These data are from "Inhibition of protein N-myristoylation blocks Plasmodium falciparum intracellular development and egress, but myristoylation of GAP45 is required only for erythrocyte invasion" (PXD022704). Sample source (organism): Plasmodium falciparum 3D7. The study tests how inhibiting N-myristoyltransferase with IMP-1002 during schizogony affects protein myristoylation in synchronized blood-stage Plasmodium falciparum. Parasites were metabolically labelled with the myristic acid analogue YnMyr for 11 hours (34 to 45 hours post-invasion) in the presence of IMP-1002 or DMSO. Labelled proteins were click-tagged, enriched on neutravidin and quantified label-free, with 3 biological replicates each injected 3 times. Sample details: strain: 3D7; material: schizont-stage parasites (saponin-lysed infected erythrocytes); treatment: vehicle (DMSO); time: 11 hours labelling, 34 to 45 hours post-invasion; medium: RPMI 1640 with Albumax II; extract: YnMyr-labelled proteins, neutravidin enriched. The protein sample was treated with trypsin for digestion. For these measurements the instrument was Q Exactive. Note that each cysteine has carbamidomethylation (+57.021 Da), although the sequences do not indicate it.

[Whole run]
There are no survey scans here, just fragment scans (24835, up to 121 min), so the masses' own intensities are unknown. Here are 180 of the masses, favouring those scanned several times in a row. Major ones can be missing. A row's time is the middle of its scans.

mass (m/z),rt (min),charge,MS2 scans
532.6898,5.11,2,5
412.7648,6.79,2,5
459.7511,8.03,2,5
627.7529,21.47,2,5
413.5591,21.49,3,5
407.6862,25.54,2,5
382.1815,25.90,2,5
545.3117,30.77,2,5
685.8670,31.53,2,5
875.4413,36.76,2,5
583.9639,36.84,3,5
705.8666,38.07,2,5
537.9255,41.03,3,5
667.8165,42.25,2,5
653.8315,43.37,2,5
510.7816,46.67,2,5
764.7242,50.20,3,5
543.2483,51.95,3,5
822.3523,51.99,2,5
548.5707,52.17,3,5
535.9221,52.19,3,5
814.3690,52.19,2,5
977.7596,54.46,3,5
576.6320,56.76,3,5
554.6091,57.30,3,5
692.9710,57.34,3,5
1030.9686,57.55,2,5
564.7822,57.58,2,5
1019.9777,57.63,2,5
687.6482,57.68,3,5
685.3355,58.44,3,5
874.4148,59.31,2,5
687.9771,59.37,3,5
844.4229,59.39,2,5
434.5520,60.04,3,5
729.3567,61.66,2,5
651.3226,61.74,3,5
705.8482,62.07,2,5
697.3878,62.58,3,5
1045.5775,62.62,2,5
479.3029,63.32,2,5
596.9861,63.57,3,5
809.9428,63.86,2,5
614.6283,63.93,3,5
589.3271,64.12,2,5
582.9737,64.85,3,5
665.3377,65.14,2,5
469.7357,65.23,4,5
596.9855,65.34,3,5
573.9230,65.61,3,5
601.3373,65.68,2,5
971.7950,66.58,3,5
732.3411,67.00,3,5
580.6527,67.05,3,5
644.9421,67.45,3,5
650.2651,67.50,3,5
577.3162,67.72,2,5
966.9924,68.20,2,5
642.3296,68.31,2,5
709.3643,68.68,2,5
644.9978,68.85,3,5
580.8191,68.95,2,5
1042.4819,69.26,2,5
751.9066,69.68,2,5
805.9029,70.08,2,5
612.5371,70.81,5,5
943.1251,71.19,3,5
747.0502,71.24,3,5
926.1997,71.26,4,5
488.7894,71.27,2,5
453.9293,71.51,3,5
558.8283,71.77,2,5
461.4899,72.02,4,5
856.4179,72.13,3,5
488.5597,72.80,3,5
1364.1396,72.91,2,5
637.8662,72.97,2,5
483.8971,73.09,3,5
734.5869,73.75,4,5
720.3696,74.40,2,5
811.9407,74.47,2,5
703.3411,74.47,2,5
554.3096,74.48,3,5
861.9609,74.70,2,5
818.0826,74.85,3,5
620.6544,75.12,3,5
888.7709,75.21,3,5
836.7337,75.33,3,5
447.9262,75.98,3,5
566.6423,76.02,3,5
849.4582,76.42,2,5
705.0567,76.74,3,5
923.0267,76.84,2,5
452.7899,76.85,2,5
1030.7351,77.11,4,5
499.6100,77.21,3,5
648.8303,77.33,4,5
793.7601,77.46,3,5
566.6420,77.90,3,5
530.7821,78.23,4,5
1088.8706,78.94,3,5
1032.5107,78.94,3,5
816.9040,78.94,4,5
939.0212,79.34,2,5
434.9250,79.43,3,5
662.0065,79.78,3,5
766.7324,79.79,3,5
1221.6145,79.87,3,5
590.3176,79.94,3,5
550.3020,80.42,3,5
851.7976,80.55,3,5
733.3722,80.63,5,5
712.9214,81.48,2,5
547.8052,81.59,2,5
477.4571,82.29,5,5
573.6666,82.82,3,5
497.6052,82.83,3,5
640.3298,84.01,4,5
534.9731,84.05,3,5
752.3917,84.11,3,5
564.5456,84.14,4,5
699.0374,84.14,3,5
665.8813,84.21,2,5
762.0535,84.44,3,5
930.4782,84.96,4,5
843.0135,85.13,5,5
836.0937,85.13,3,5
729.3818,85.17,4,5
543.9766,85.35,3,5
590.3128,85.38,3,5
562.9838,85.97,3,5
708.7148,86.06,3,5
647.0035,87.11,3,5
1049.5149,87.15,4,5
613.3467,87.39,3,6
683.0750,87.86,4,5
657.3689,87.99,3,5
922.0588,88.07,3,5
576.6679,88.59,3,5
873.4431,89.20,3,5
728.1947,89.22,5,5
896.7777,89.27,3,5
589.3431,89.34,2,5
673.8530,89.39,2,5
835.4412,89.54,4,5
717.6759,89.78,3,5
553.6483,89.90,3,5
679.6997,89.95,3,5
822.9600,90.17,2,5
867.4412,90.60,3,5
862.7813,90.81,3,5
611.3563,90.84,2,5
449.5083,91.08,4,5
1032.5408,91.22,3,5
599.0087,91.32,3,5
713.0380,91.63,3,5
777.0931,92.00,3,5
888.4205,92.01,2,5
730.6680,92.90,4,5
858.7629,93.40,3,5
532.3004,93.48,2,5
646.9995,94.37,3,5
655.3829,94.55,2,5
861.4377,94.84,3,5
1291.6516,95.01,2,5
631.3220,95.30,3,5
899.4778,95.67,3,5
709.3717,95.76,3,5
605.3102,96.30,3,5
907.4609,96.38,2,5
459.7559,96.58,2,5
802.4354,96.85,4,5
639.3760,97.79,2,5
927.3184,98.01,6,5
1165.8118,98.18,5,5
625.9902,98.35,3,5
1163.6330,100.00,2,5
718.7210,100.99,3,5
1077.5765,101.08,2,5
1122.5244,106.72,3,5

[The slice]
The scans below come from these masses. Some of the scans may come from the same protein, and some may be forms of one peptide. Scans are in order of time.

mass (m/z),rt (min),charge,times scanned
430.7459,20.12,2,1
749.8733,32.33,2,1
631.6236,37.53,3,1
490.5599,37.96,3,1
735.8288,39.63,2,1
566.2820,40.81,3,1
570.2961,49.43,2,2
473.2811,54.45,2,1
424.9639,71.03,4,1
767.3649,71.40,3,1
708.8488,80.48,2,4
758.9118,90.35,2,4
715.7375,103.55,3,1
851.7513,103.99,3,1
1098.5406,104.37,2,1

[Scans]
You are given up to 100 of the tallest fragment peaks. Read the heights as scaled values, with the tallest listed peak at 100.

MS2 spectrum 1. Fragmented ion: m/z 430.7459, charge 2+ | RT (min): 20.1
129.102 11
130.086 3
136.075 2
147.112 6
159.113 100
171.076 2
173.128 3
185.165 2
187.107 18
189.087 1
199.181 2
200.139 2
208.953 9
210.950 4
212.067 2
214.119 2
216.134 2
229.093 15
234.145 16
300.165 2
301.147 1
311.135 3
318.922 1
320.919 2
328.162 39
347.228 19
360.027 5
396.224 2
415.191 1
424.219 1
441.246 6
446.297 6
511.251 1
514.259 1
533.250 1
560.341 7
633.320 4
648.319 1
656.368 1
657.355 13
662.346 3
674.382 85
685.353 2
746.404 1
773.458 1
Interpreted peaks:
y1-H2O 129.102
y1-NH3 130.086
y1 147.112
a2 159.113
b2 187.107
VN internal 214.119
y2-H2O 216.134
NN internal 229.093
y2 234.145
b3 301.147
VNN internal 328.162
y3 347.228
b4 415.191
NNVI internal 441.246
y4 446.297
b5 514.259
y5 560.341
y6-H2O 656.368
y6-NH3 657.355
y6 674.382
y7 773.458
Best candidate: SVNNVISK
Match probability: 99%
Source protein: Rhoptry-associated protein 2 (PF3D7_0501600, Q8I484)

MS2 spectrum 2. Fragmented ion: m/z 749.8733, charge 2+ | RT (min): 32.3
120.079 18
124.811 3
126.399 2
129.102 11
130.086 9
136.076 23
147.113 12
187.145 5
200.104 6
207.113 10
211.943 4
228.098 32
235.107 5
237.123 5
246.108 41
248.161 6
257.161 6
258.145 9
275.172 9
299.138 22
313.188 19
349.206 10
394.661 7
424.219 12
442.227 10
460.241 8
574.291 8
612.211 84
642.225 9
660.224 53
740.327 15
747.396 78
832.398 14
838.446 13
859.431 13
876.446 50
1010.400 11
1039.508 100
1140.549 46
Interpreted peaks:
y1-H2O 129.102
y1-NH3 130.086
imm(Y) 136.076
y1 147.113
b3-H2O 228.098
b3 246.108
y2 248.161
y3 349.206
b5-H2O 442.227
b5 460.241
y5-NH3 574.291
y7 747.396
y8 876.446
y9 1039.508
y10 1140.549
Best candidate: SGTLTYEGVNQTTK
Match probability: 99%
Source protein: Succinate--CoA ligase [ADP-forming] subunit alpha, mitochondrial (PF3D7_1108500, Q8IIR8)

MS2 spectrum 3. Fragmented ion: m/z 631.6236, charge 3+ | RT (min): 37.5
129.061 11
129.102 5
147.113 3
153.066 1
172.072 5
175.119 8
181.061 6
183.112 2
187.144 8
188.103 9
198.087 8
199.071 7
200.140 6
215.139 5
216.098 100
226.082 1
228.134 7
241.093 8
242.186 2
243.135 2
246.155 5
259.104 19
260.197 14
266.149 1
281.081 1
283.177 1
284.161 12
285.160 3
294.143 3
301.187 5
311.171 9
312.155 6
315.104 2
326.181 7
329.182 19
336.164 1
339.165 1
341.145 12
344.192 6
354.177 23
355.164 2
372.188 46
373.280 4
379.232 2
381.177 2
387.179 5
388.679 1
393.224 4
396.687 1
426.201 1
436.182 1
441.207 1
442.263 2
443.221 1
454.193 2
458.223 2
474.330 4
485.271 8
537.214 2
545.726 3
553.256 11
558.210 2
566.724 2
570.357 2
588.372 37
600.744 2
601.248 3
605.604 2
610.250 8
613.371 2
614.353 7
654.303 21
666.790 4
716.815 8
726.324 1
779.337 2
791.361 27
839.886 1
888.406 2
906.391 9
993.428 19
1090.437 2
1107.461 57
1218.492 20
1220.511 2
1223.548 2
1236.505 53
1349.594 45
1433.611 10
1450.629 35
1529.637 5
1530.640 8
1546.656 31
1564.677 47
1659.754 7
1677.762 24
Interpreted peaks:
y1 175.119
TL-CO internal 187.144
a2 188.103
b2-H2O 198.087
b2-NH3 199.071
NI-CO internal 200.140
TL internal 215.139
b2 216.098
NI internal 228.134
LE internal 243.135
y2 246.155
a3 301.187
b3-H2O 311.171
b3-NH3 312.155
b3 329.182
y6-H2O²⁺ 387.179
y3 393.224
b4-NH3 426.201
INTL internal 442.263
b4 443.221
NTLE internal 458.223
y9-NH3²⁺ 545.726
y4 553.256
y10-NH3²⁺ 610.250
y5 654.303
y11-NH3²⁺ 666.790
y12-H2O²⁺ 716.815
y6 791.361
y7 906.391
y8 993.428
y9-NH3 1090.437
y9 1107.461
y10-H2O 1218.492
y10 1236.505
y11 1349.594
y12-NH3 1433.611
y12 1450.629
y13-H2O 1546.656
y13 1564.677
y14-H2O 1659.754
y14 1677.762
Best candidate: TNINTLENSDHTCFAR
Match probability: 99%
Source protein: Rhoptry-associated protein 2 (PF3D7_0501600, Q8I484)

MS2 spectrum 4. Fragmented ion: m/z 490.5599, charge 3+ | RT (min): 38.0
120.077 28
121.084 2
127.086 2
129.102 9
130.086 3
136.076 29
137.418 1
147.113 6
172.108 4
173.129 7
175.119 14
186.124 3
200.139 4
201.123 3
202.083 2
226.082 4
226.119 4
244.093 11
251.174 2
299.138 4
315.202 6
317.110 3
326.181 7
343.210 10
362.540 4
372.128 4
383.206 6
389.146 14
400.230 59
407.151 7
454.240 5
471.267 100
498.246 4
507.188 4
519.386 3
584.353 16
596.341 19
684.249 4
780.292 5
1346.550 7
Interpreted peaks:
imm(Y) 136.076
y3²⁺ 172.108
y1 175.119
NS internal 202.083
b2-H2O 226.082
AGP internal 226.119
b2 244.093
NSD internal 317.110
y3-NH3 326.181
y3 343.210
y4-NH3 383.206
b3-H2O 389.146
y4 400.230
y5-NH3 454.240
y5 471.267
y6 584.353
Best candidate: ENYYNSDIAGPAR
Match probability: 99%
Source protein: Rhoptry-associated protein 2 (PF3D7_0501600, Q8I484)

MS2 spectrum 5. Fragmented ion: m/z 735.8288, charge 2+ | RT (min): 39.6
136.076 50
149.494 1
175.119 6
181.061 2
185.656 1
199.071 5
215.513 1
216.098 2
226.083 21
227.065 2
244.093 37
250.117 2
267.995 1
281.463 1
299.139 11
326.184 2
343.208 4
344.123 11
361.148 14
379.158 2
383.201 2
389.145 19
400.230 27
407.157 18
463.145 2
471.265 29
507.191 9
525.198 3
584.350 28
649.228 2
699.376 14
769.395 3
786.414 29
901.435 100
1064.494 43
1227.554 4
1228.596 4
Compared with scan 4, this peptide measures about 0.99 Da heavier. Shared peaks include scan 4's b2, y1, y3, y4, y5 and y6.
Interpreted peaks:
imm(Y) 136.076
y1 175.119
a2 216.098
b2-H2O 226.083
b2-NH3 227.065
b2 244.093
y3-NH3 326.184
y3 343.208
a3 379.158
y4-NH3 383.201
b3-H2O 389.145
y4 400.230
b3 407.157
y5 471.265
y6 584.350
y7 699.376
y8-NH3 769.395
y8 786.414
y9 901.435
y10 1064.494
y11 1227.554
Best candidate: ENYYN[+0.9840]SDIAGPAR
Match probability: 99%
Source protein: Rhoptry-associated protein 2 (PF3D7_0501600, Q8I484)

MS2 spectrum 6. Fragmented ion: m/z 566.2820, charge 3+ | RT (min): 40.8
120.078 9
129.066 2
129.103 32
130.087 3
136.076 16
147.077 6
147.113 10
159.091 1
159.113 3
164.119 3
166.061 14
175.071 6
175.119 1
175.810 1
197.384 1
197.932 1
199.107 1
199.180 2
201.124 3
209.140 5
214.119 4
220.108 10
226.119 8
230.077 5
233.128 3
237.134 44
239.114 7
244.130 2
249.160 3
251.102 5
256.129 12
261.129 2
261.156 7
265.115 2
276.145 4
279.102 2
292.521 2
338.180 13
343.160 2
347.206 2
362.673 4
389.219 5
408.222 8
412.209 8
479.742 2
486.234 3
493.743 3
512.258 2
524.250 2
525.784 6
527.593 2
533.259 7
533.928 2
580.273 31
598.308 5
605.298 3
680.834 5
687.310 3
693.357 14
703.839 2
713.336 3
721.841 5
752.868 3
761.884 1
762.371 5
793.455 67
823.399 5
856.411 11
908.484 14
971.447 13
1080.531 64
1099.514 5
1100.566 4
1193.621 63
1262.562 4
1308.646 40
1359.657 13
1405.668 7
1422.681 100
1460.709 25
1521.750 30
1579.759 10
Interpreted peaks:
y1-H2O 129.103
y1-NH3 130.087
imm(Y) 136.076
y1 147.113
a2 209.140
b2 237.134
y2-NH3 244.130
y2 261.156
b3 338.180
PYK internal 389.219
y3 408.222
b7-H2O²⁺ 412.209
y8²⁺ 486.234
b8-H2O²⁺ 493.743
y13³⁺ 533.259
y5 580.273
y6 693.357
y7 856.411
y8 971.447
y11 1359.657
y12 1460.709
y13-H2O 1579.759
Best candidate: VHTPYKDYLGDFNK
Match probability: 99%
Source protein: Rhoptry-associated protein 2 (PF3D7_0501600, Q8I484)

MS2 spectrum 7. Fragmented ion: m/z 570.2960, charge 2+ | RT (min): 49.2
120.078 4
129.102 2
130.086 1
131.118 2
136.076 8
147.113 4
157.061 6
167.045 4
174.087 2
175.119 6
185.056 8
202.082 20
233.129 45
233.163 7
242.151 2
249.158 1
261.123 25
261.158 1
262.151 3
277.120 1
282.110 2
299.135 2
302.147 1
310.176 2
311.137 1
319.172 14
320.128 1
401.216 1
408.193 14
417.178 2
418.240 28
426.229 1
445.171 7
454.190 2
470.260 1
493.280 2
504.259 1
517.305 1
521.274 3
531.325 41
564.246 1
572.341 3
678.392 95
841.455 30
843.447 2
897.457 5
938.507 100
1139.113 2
Interpreted peaks:
imm(Y) 136.076
a2 174.087
y1 175.119
b2-NH3 185.056
b2 202.082
PY-CO internal 233.129
FI-CO internal 233.163
PY internal 261.123
FI internal 261.158
y2 262.151
b3-NH3 282.110
b3 299.135
y3-NH3 302.147
YF internal 311.137
y3 319.172
y4-NH3 401.216
PYF internal 408.193
y4 418.240
b4-NH3 445.171
PYFI internal 521.274
y5 531.325
y6 678.392
y7 841.455
y8 938.507
Best candidate: SNPYFIVGSR
Match probability: 99%
Source protein: Rhoptry-associated protein 2 (PF3D7_0501600, Q8I484)

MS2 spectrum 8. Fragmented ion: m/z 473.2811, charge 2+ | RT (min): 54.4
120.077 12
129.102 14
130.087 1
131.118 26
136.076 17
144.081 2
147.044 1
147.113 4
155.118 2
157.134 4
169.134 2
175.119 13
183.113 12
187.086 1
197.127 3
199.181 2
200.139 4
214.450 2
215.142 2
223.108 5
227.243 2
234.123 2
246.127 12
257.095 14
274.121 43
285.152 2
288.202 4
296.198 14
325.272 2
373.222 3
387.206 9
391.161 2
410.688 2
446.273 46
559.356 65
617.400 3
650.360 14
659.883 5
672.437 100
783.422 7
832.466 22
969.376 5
Interpreted peaks:
y1 175.119
a2 246.127
b2 274.121
y2 288.202
b3 387.206
y4 446.273
y5 559.356
y6 672.437
y7 832.466
Best candidate: LCLIGTLR
Match probability: 99%
Source protein: Uncharacterized protein (PF3D7_0720500, C0H4N9)

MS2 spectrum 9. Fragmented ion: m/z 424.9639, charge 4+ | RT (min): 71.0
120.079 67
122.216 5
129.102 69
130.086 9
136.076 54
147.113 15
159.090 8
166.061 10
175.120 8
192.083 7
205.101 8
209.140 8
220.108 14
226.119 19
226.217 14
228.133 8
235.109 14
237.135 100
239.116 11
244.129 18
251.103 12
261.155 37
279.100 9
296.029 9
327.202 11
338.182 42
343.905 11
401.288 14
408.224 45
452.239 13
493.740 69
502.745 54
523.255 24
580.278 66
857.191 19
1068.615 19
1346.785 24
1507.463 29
The same neutral mass as scan 6, in a different charge state, but 30 min later. The peaks in common include scan 6's b2, b3, y1, y2, y3 and y5.
Interpreted peaks:
imm(F) 120.079
y1-H2O 129.102
y1-NH3 130.086
imm(Y) 136.076
y1 147.113
a2 209.140
b2 237.135
HT internal 239.116
y2-NH3 244.129
DY-CO internal 251.103
y2 261.155
DY internal 279.100
b3 338.182
y3 408.224
b8-H2O²⁺ 493.740
b8²⁺ 502.745
y4 523.255
y5 580.278
Best candidate: VHTPYKDYLGDFNK
Match probability: 99%
Source protein: Rhoptry-associated protein 2 (PF3D7_0501600, Q8I484)

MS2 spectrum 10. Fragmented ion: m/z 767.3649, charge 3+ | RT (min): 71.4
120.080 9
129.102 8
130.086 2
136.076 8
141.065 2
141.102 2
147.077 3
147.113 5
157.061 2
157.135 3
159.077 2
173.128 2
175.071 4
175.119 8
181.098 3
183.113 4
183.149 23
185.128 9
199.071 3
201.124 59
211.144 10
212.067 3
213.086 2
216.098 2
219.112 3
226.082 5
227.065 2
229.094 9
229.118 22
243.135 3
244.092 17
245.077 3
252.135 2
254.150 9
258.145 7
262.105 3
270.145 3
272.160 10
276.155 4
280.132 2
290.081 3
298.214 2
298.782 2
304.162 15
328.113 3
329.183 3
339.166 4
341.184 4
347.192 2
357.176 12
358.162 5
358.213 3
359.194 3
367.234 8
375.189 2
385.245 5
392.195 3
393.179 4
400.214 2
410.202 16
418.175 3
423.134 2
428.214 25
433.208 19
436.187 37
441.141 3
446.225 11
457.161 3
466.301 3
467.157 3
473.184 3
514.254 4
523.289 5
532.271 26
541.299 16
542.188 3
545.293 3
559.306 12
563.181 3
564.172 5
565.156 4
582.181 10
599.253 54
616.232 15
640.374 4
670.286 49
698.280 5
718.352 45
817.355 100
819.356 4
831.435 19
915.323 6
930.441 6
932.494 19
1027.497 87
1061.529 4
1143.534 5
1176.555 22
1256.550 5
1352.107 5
Interpreted peaks:
imm(F) 120.080
y1-H2O 129.102
y1-NH3 130.086
imm(Y) 136.076
GT-H2O internal 141.065
a2 147.077
y1 147.113
b2-H2O 157.061
LA-CO internal 157.135
GT internal 159.077
SL-CO internal 173.128
b2 175.071
SL-H2O internal 183.113
PI-CO internal 183.149
LA internal 185.128
SL internal 201.124
PI internal 211.144
DP internal 213.086
TN internal 216.098
FA internal 219.112
NN internal 229.094
b3-H2O 244.092
SLA-H2O internal 254.150
y2-H2O 258.145
b3 262.105
SLA internal 272.160
y2 276.155
CE internal 290.081
LAL internal 298.214
a4 347.192
b4-H2O 357.176
PIF internal 358.213
SSLA internal 359.194
b4 375.189
SLAL internal 385.245
y3-H2O 418.175
b5-H2O 428.214
y3 436.187
b5 446.225
y8²⁺ 514.254
b6-H2O 541.299
b6 559.306
y4 599.253
b7-H2O 640.374
y5 670.286
y6 817.355
y7 930.441
y8 1027.497
y10 1256.550
Best candidate: SSSLALVGTNNNDPIFAYCEK
Match probability: 99%
Source protein: Rhoptry-associated protein 2 (PF3D7_0501600, Q8I484)
Likely interfering peptide: DLEDETLWVEER (2+, m/z 767.36): y1 175.119, b2 229.118, y2 304.162, b3 358.162, y3 433.208, b4 473.184, y4 532.271, y5 718.352, y6 831.435, y8 1061.529, y9 1176.555

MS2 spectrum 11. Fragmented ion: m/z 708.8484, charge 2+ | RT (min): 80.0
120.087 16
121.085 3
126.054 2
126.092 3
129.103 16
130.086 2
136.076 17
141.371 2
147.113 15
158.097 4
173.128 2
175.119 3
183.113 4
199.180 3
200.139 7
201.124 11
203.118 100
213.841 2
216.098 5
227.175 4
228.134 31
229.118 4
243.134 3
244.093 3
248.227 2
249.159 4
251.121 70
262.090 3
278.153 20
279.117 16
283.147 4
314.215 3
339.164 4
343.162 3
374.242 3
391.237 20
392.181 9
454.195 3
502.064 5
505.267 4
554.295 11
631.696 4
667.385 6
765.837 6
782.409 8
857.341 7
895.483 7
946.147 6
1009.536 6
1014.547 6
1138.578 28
Interpreted peaks:
y1-H2O 129.103
y1-NH3 130.086
imm(Y) 136.076
y1 147.113
NL-CO internal 200.139
LD-CO internal 201.124
EN-CO internal 216.098
NL internal 228.134
LD internal 229.118
EN internal 244.093
a2 251.121
y2 278.153
b2 279.117
NLD internal 343.162
y3 391.237
DLY internal 392.181
y8²⁺ 505.267
y4 554.295
y5 667.385
y6 782.409
y7 895.483
y8 1009.536
y9 1138.578
Best candidate: FMENLDLYIMK
Match probability: 99%
Source protein: Rhoptry-associated protein 2 (PF3D7_0501600, Q8I484)

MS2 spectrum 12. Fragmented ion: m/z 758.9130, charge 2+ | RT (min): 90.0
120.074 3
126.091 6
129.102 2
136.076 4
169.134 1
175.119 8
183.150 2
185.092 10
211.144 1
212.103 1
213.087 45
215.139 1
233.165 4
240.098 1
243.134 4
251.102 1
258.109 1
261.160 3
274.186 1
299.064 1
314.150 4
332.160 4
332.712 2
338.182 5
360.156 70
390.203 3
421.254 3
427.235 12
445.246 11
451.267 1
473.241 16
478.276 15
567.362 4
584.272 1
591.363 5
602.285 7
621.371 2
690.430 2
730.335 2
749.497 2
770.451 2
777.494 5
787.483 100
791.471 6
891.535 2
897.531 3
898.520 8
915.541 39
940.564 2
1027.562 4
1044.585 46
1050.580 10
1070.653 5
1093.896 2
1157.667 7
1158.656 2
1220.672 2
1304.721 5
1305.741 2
Interpreted peaks: none
Best candidate: none found

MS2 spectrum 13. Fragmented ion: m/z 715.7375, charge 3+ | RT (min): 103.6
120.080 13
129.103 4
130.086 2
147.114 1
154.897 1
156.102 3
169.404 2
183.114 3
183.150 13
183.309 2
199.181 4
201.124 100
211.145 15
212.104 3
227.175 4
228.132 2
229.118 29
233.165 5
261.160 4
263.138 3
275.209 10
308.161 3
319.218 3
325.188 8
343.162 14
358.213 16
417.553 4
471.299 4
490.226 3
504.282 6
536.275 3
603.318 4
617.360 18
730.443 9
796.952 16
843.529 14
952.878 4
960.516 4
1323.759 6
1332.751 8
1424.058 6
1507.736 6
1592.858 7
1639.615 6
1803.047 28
Interpreted peaks:
imm(F) 120.080
y1-H2O 129.103
y1-NH3 130.086
y1 147.114
PL-CO internal 183.150
IL-CO internal 199.181
a2 201.124
PL internal 211.145
NP internal 212.104
IL internal 227.175
IN internal 228.132
b2 229.118
LF-CO internal 233.165
LF internal 261.160
y2 275.209
INP internal 325.188
b3 343.162
PLF internal 358.213
PLFI internal 471.299
FIND internal 490.226
y4 504.282
b5-NH3 536.275
y5 617.360
y6 730.443
y13²⁺ 796.952
y7 843.529
y11 1332.751
y15 1803.047
Best candidate: DINPLFINDFILILNDKK
Match probability: 99%
Source protein: Rhoptry-associated protein 2 (PF3D7_0501600, Q8I484)

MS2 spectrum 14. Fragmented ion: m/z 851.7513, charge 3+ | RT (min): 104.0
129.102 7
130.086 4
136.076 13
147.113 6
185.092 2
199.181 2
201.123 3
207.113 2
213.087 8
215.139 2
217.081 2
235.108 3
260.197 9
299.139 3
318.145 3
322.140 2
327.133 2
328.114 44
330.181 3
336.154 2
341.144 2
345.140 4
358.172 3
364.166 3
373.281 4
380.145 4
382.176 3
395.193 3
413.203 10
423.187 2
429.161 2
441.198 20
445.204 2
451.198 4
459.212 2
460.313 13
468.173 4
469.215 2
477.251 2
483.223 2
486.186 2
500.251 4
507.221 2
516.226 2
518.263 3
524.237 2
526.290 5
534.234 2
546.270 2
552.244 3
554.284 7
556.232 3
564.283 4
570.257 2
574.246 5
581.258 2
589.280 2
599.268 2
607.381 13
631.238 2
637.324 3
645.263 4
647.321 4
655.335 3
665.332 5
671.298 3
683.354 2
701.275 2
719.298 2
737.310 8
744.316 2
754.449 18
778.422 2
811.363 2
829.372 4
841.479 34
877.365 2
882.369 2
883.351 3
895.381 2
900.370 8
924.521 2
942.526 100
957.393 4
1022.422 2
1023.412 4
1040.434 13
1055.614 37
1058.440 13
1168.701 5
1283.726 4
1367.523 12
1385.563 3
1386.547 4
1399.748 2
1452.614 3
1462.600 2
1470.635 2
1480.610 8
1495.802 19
Interpreted peaks:
y1-H2O 129.102
y1-NH3 130.086
imm(Y) 136.076
y1 147.113
PD-CO internal 185.092
SI internal 201.123
SF-CO internal 207.113
PD internal 213.087
IT internal 215.139
SE internal 217.081
SF internal 235.108
y2 260.197
YY-CO internal 299.139
TSF-H2O internal 318.145
YGT internal 322.140
YY internal 327.133
PDD internal 328.114
a3 330.181
TSF internal 336.154
b3-NH3 341.144
b3 358.172
SFF-H2O internal 364.166
y3 373.281
SEY internal 380.145
SFF internal 382.176
TPDD internal 429.161
PDDL internal 441.198
b4 445.204
y4 460.313
TSFF internal 483.223
PDDLI internal 554.284
b5-H2O 556.232
b5 574.246
y5 607.381
b6-H2O 719.298
b6 737.310
y6 754.449
y7 841.479
b7-H2O 882.369
b7-NH3 883.351
b7 900.370
y8-H2O 924.521
y8 942.526
b8 957.393
b9-H2O 1040.434
y9 1055.614
b9 1058.440
y10 1168.701
y11 1283.726
b13-H2O 1480.610
y13 1495.802
Best candidate: DNKSEYYGTPDDLITSFFSIIK
Match probability: 99%
Source protein: Rhoptry-associated protein 2 (PF3D7_0501600, Q8I484)

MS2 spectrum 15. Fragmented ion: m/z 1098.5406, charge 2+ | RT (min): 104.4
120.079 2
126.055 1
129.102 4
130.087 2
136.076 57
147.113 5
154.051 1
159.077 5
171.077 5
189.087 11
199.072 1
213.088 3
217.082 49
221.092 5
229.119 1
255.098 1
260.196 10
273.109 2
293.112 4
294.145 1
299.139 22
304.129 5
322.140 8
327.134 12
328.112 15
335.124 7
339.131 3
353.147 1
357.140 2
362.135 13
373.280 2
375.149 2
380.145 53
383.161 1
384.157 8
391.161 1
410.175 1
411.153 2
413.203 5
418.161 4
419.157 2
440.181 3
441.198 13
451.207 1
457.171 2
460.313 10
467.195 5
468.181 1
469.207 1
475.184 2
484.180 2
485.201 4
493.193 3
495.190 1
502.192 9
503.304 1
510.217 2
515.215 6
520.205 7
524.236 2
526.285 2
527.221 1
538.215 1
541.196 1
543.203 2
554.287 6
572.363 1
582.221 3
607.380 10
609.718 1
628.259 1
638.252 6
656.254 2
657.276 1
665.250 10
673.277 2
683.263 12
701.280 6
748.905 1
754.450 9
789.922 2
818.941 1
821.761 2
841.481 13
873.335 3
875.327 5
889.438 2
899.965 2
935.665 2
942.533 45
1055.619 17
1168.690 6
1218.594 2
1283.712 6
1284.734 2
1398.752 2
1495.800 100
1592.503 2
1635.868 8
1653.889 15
Against scan 14, this peptide measures about 357.17 Da lighter. Shared peaks include that scan's y5, y6, y7, y8, y9, y10, y11 and y13. Moved by the same mass: that scan's b5 to 217.082 (b2 here), b6 to 380.145 (b3 here), b7 to 543.203 (b4 here), b9 to 701.280 (b6 here).
Interpreted peaks:
imm(F) 120.079
y1-H2O 129.102
y1-NH3 130.087
imm(Y) 136.076
y1 147.113
GT internal 159.077
a2 189.087
b2-H2O 199.072
PD internal 213.088
b2 217.082
YG internal 221.092
DL internal 229.119
y2 260.196
EY internal 293.112
YY-CO internal 299.139
YGT-H2O internal 304.129
YGT internal 322.140
YY internal 327.134
PDD internal 328.112
b3-H2O 362.135
y3 373.280
b3 380.145
YYG internal 384.157
PDDL internal 441.198
y4 460.313
SFFS internal 469.207
YYGT internal 485.201
a4 515.215
b4 543.203
b5-H2O 582.221
y5 607.380
b6-H2O 683.263
b6 701.280
y6 754.450
y14-H2O²⁺ 789.922
y7 841.481
y16-H2O²⁺ 899.965
y8 942.533
y9 1055.619
y10 1168.690
y11 1283.712
y12 1398.752
y13 1495.800
y15-H2O 1635.868
y15 1653.889
Best candidate: SEYYGTPDDLITSFFSIIK
Match probability: 99%
Source protein: Rhoptry-associated protein 2 (PF3D7_0501600, Q8I484)

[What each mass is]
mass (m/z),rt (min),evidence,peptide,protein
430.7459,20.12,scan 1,SVNNVISK,Rhoptry-associated protein 2 (Q8I484)
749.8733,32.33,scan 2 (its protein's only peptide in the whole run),SGTLTYEGVNQTTK,"Succinate--CoA ligase [ADP-forming] subunit alpha, mitochondrial (Q8IIR8) (rests on one peptide)"
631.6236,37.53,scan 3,TNINTLENSDHTCFAR,Rhoptry-associated protein 2 (Q8I484)
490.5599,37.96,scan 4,ENYYNSDIAGPAR,Rhoptry-associated protein 2 (Q8I484)
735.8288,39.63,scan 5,ENYYN[+0.9840]SDIAGPAR,Rhoptry-associated protein 2 (Q8I484)
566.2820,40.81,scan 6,VHTPYKDYLGDFNK,Rhoptry-associated protein 2 (Q8I484)
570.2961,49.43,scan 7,SNPYFIVGSR,Rhoptry-associated protein 2 (Q8I484)
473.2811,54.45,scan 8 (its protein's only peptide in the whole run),LCLIGTLR,Uncharacterized protein (C0H4N9) (rests on one peptide)
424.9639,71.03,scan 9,VHTPYKDYLGDFNK,Rhoptry-associated protein 2 (Q8I484)
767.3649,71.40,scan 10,SSSLALVGTNNNDPIFAYCEK,Rhoptry-associated protein 2 (Q8I484)
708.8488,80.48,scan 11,FMENLDLYIMK,Rhoptry-associated protein 2 (Q8I484)
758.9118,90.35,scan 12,unassigned,-
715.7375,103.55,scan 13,DINPLFINDFILILNDKK,Rhoptry-associated protein 2 (Q8I484)
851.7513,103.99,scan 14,DNKSEYYGTPDDLITSFFSIIK,Rhoptry-associated protein 2 (Q8I484)
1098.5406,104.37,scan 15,SEYYGTPDDLITSFFSIIK,Rhoptry-associated protein 2 (Q8I484)

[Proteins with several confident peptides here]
- Scans 1, 3, 4, 5, 6, 7, 9, 10, 11, 13, 14 and 15: 10 peptides of Rhoptry-associated protein 2 (PF3D7_0501600, Q8I484). These scans cover residues 76-91, 124-152, 183-206, 229-249 and 259-301 of its 398 residues.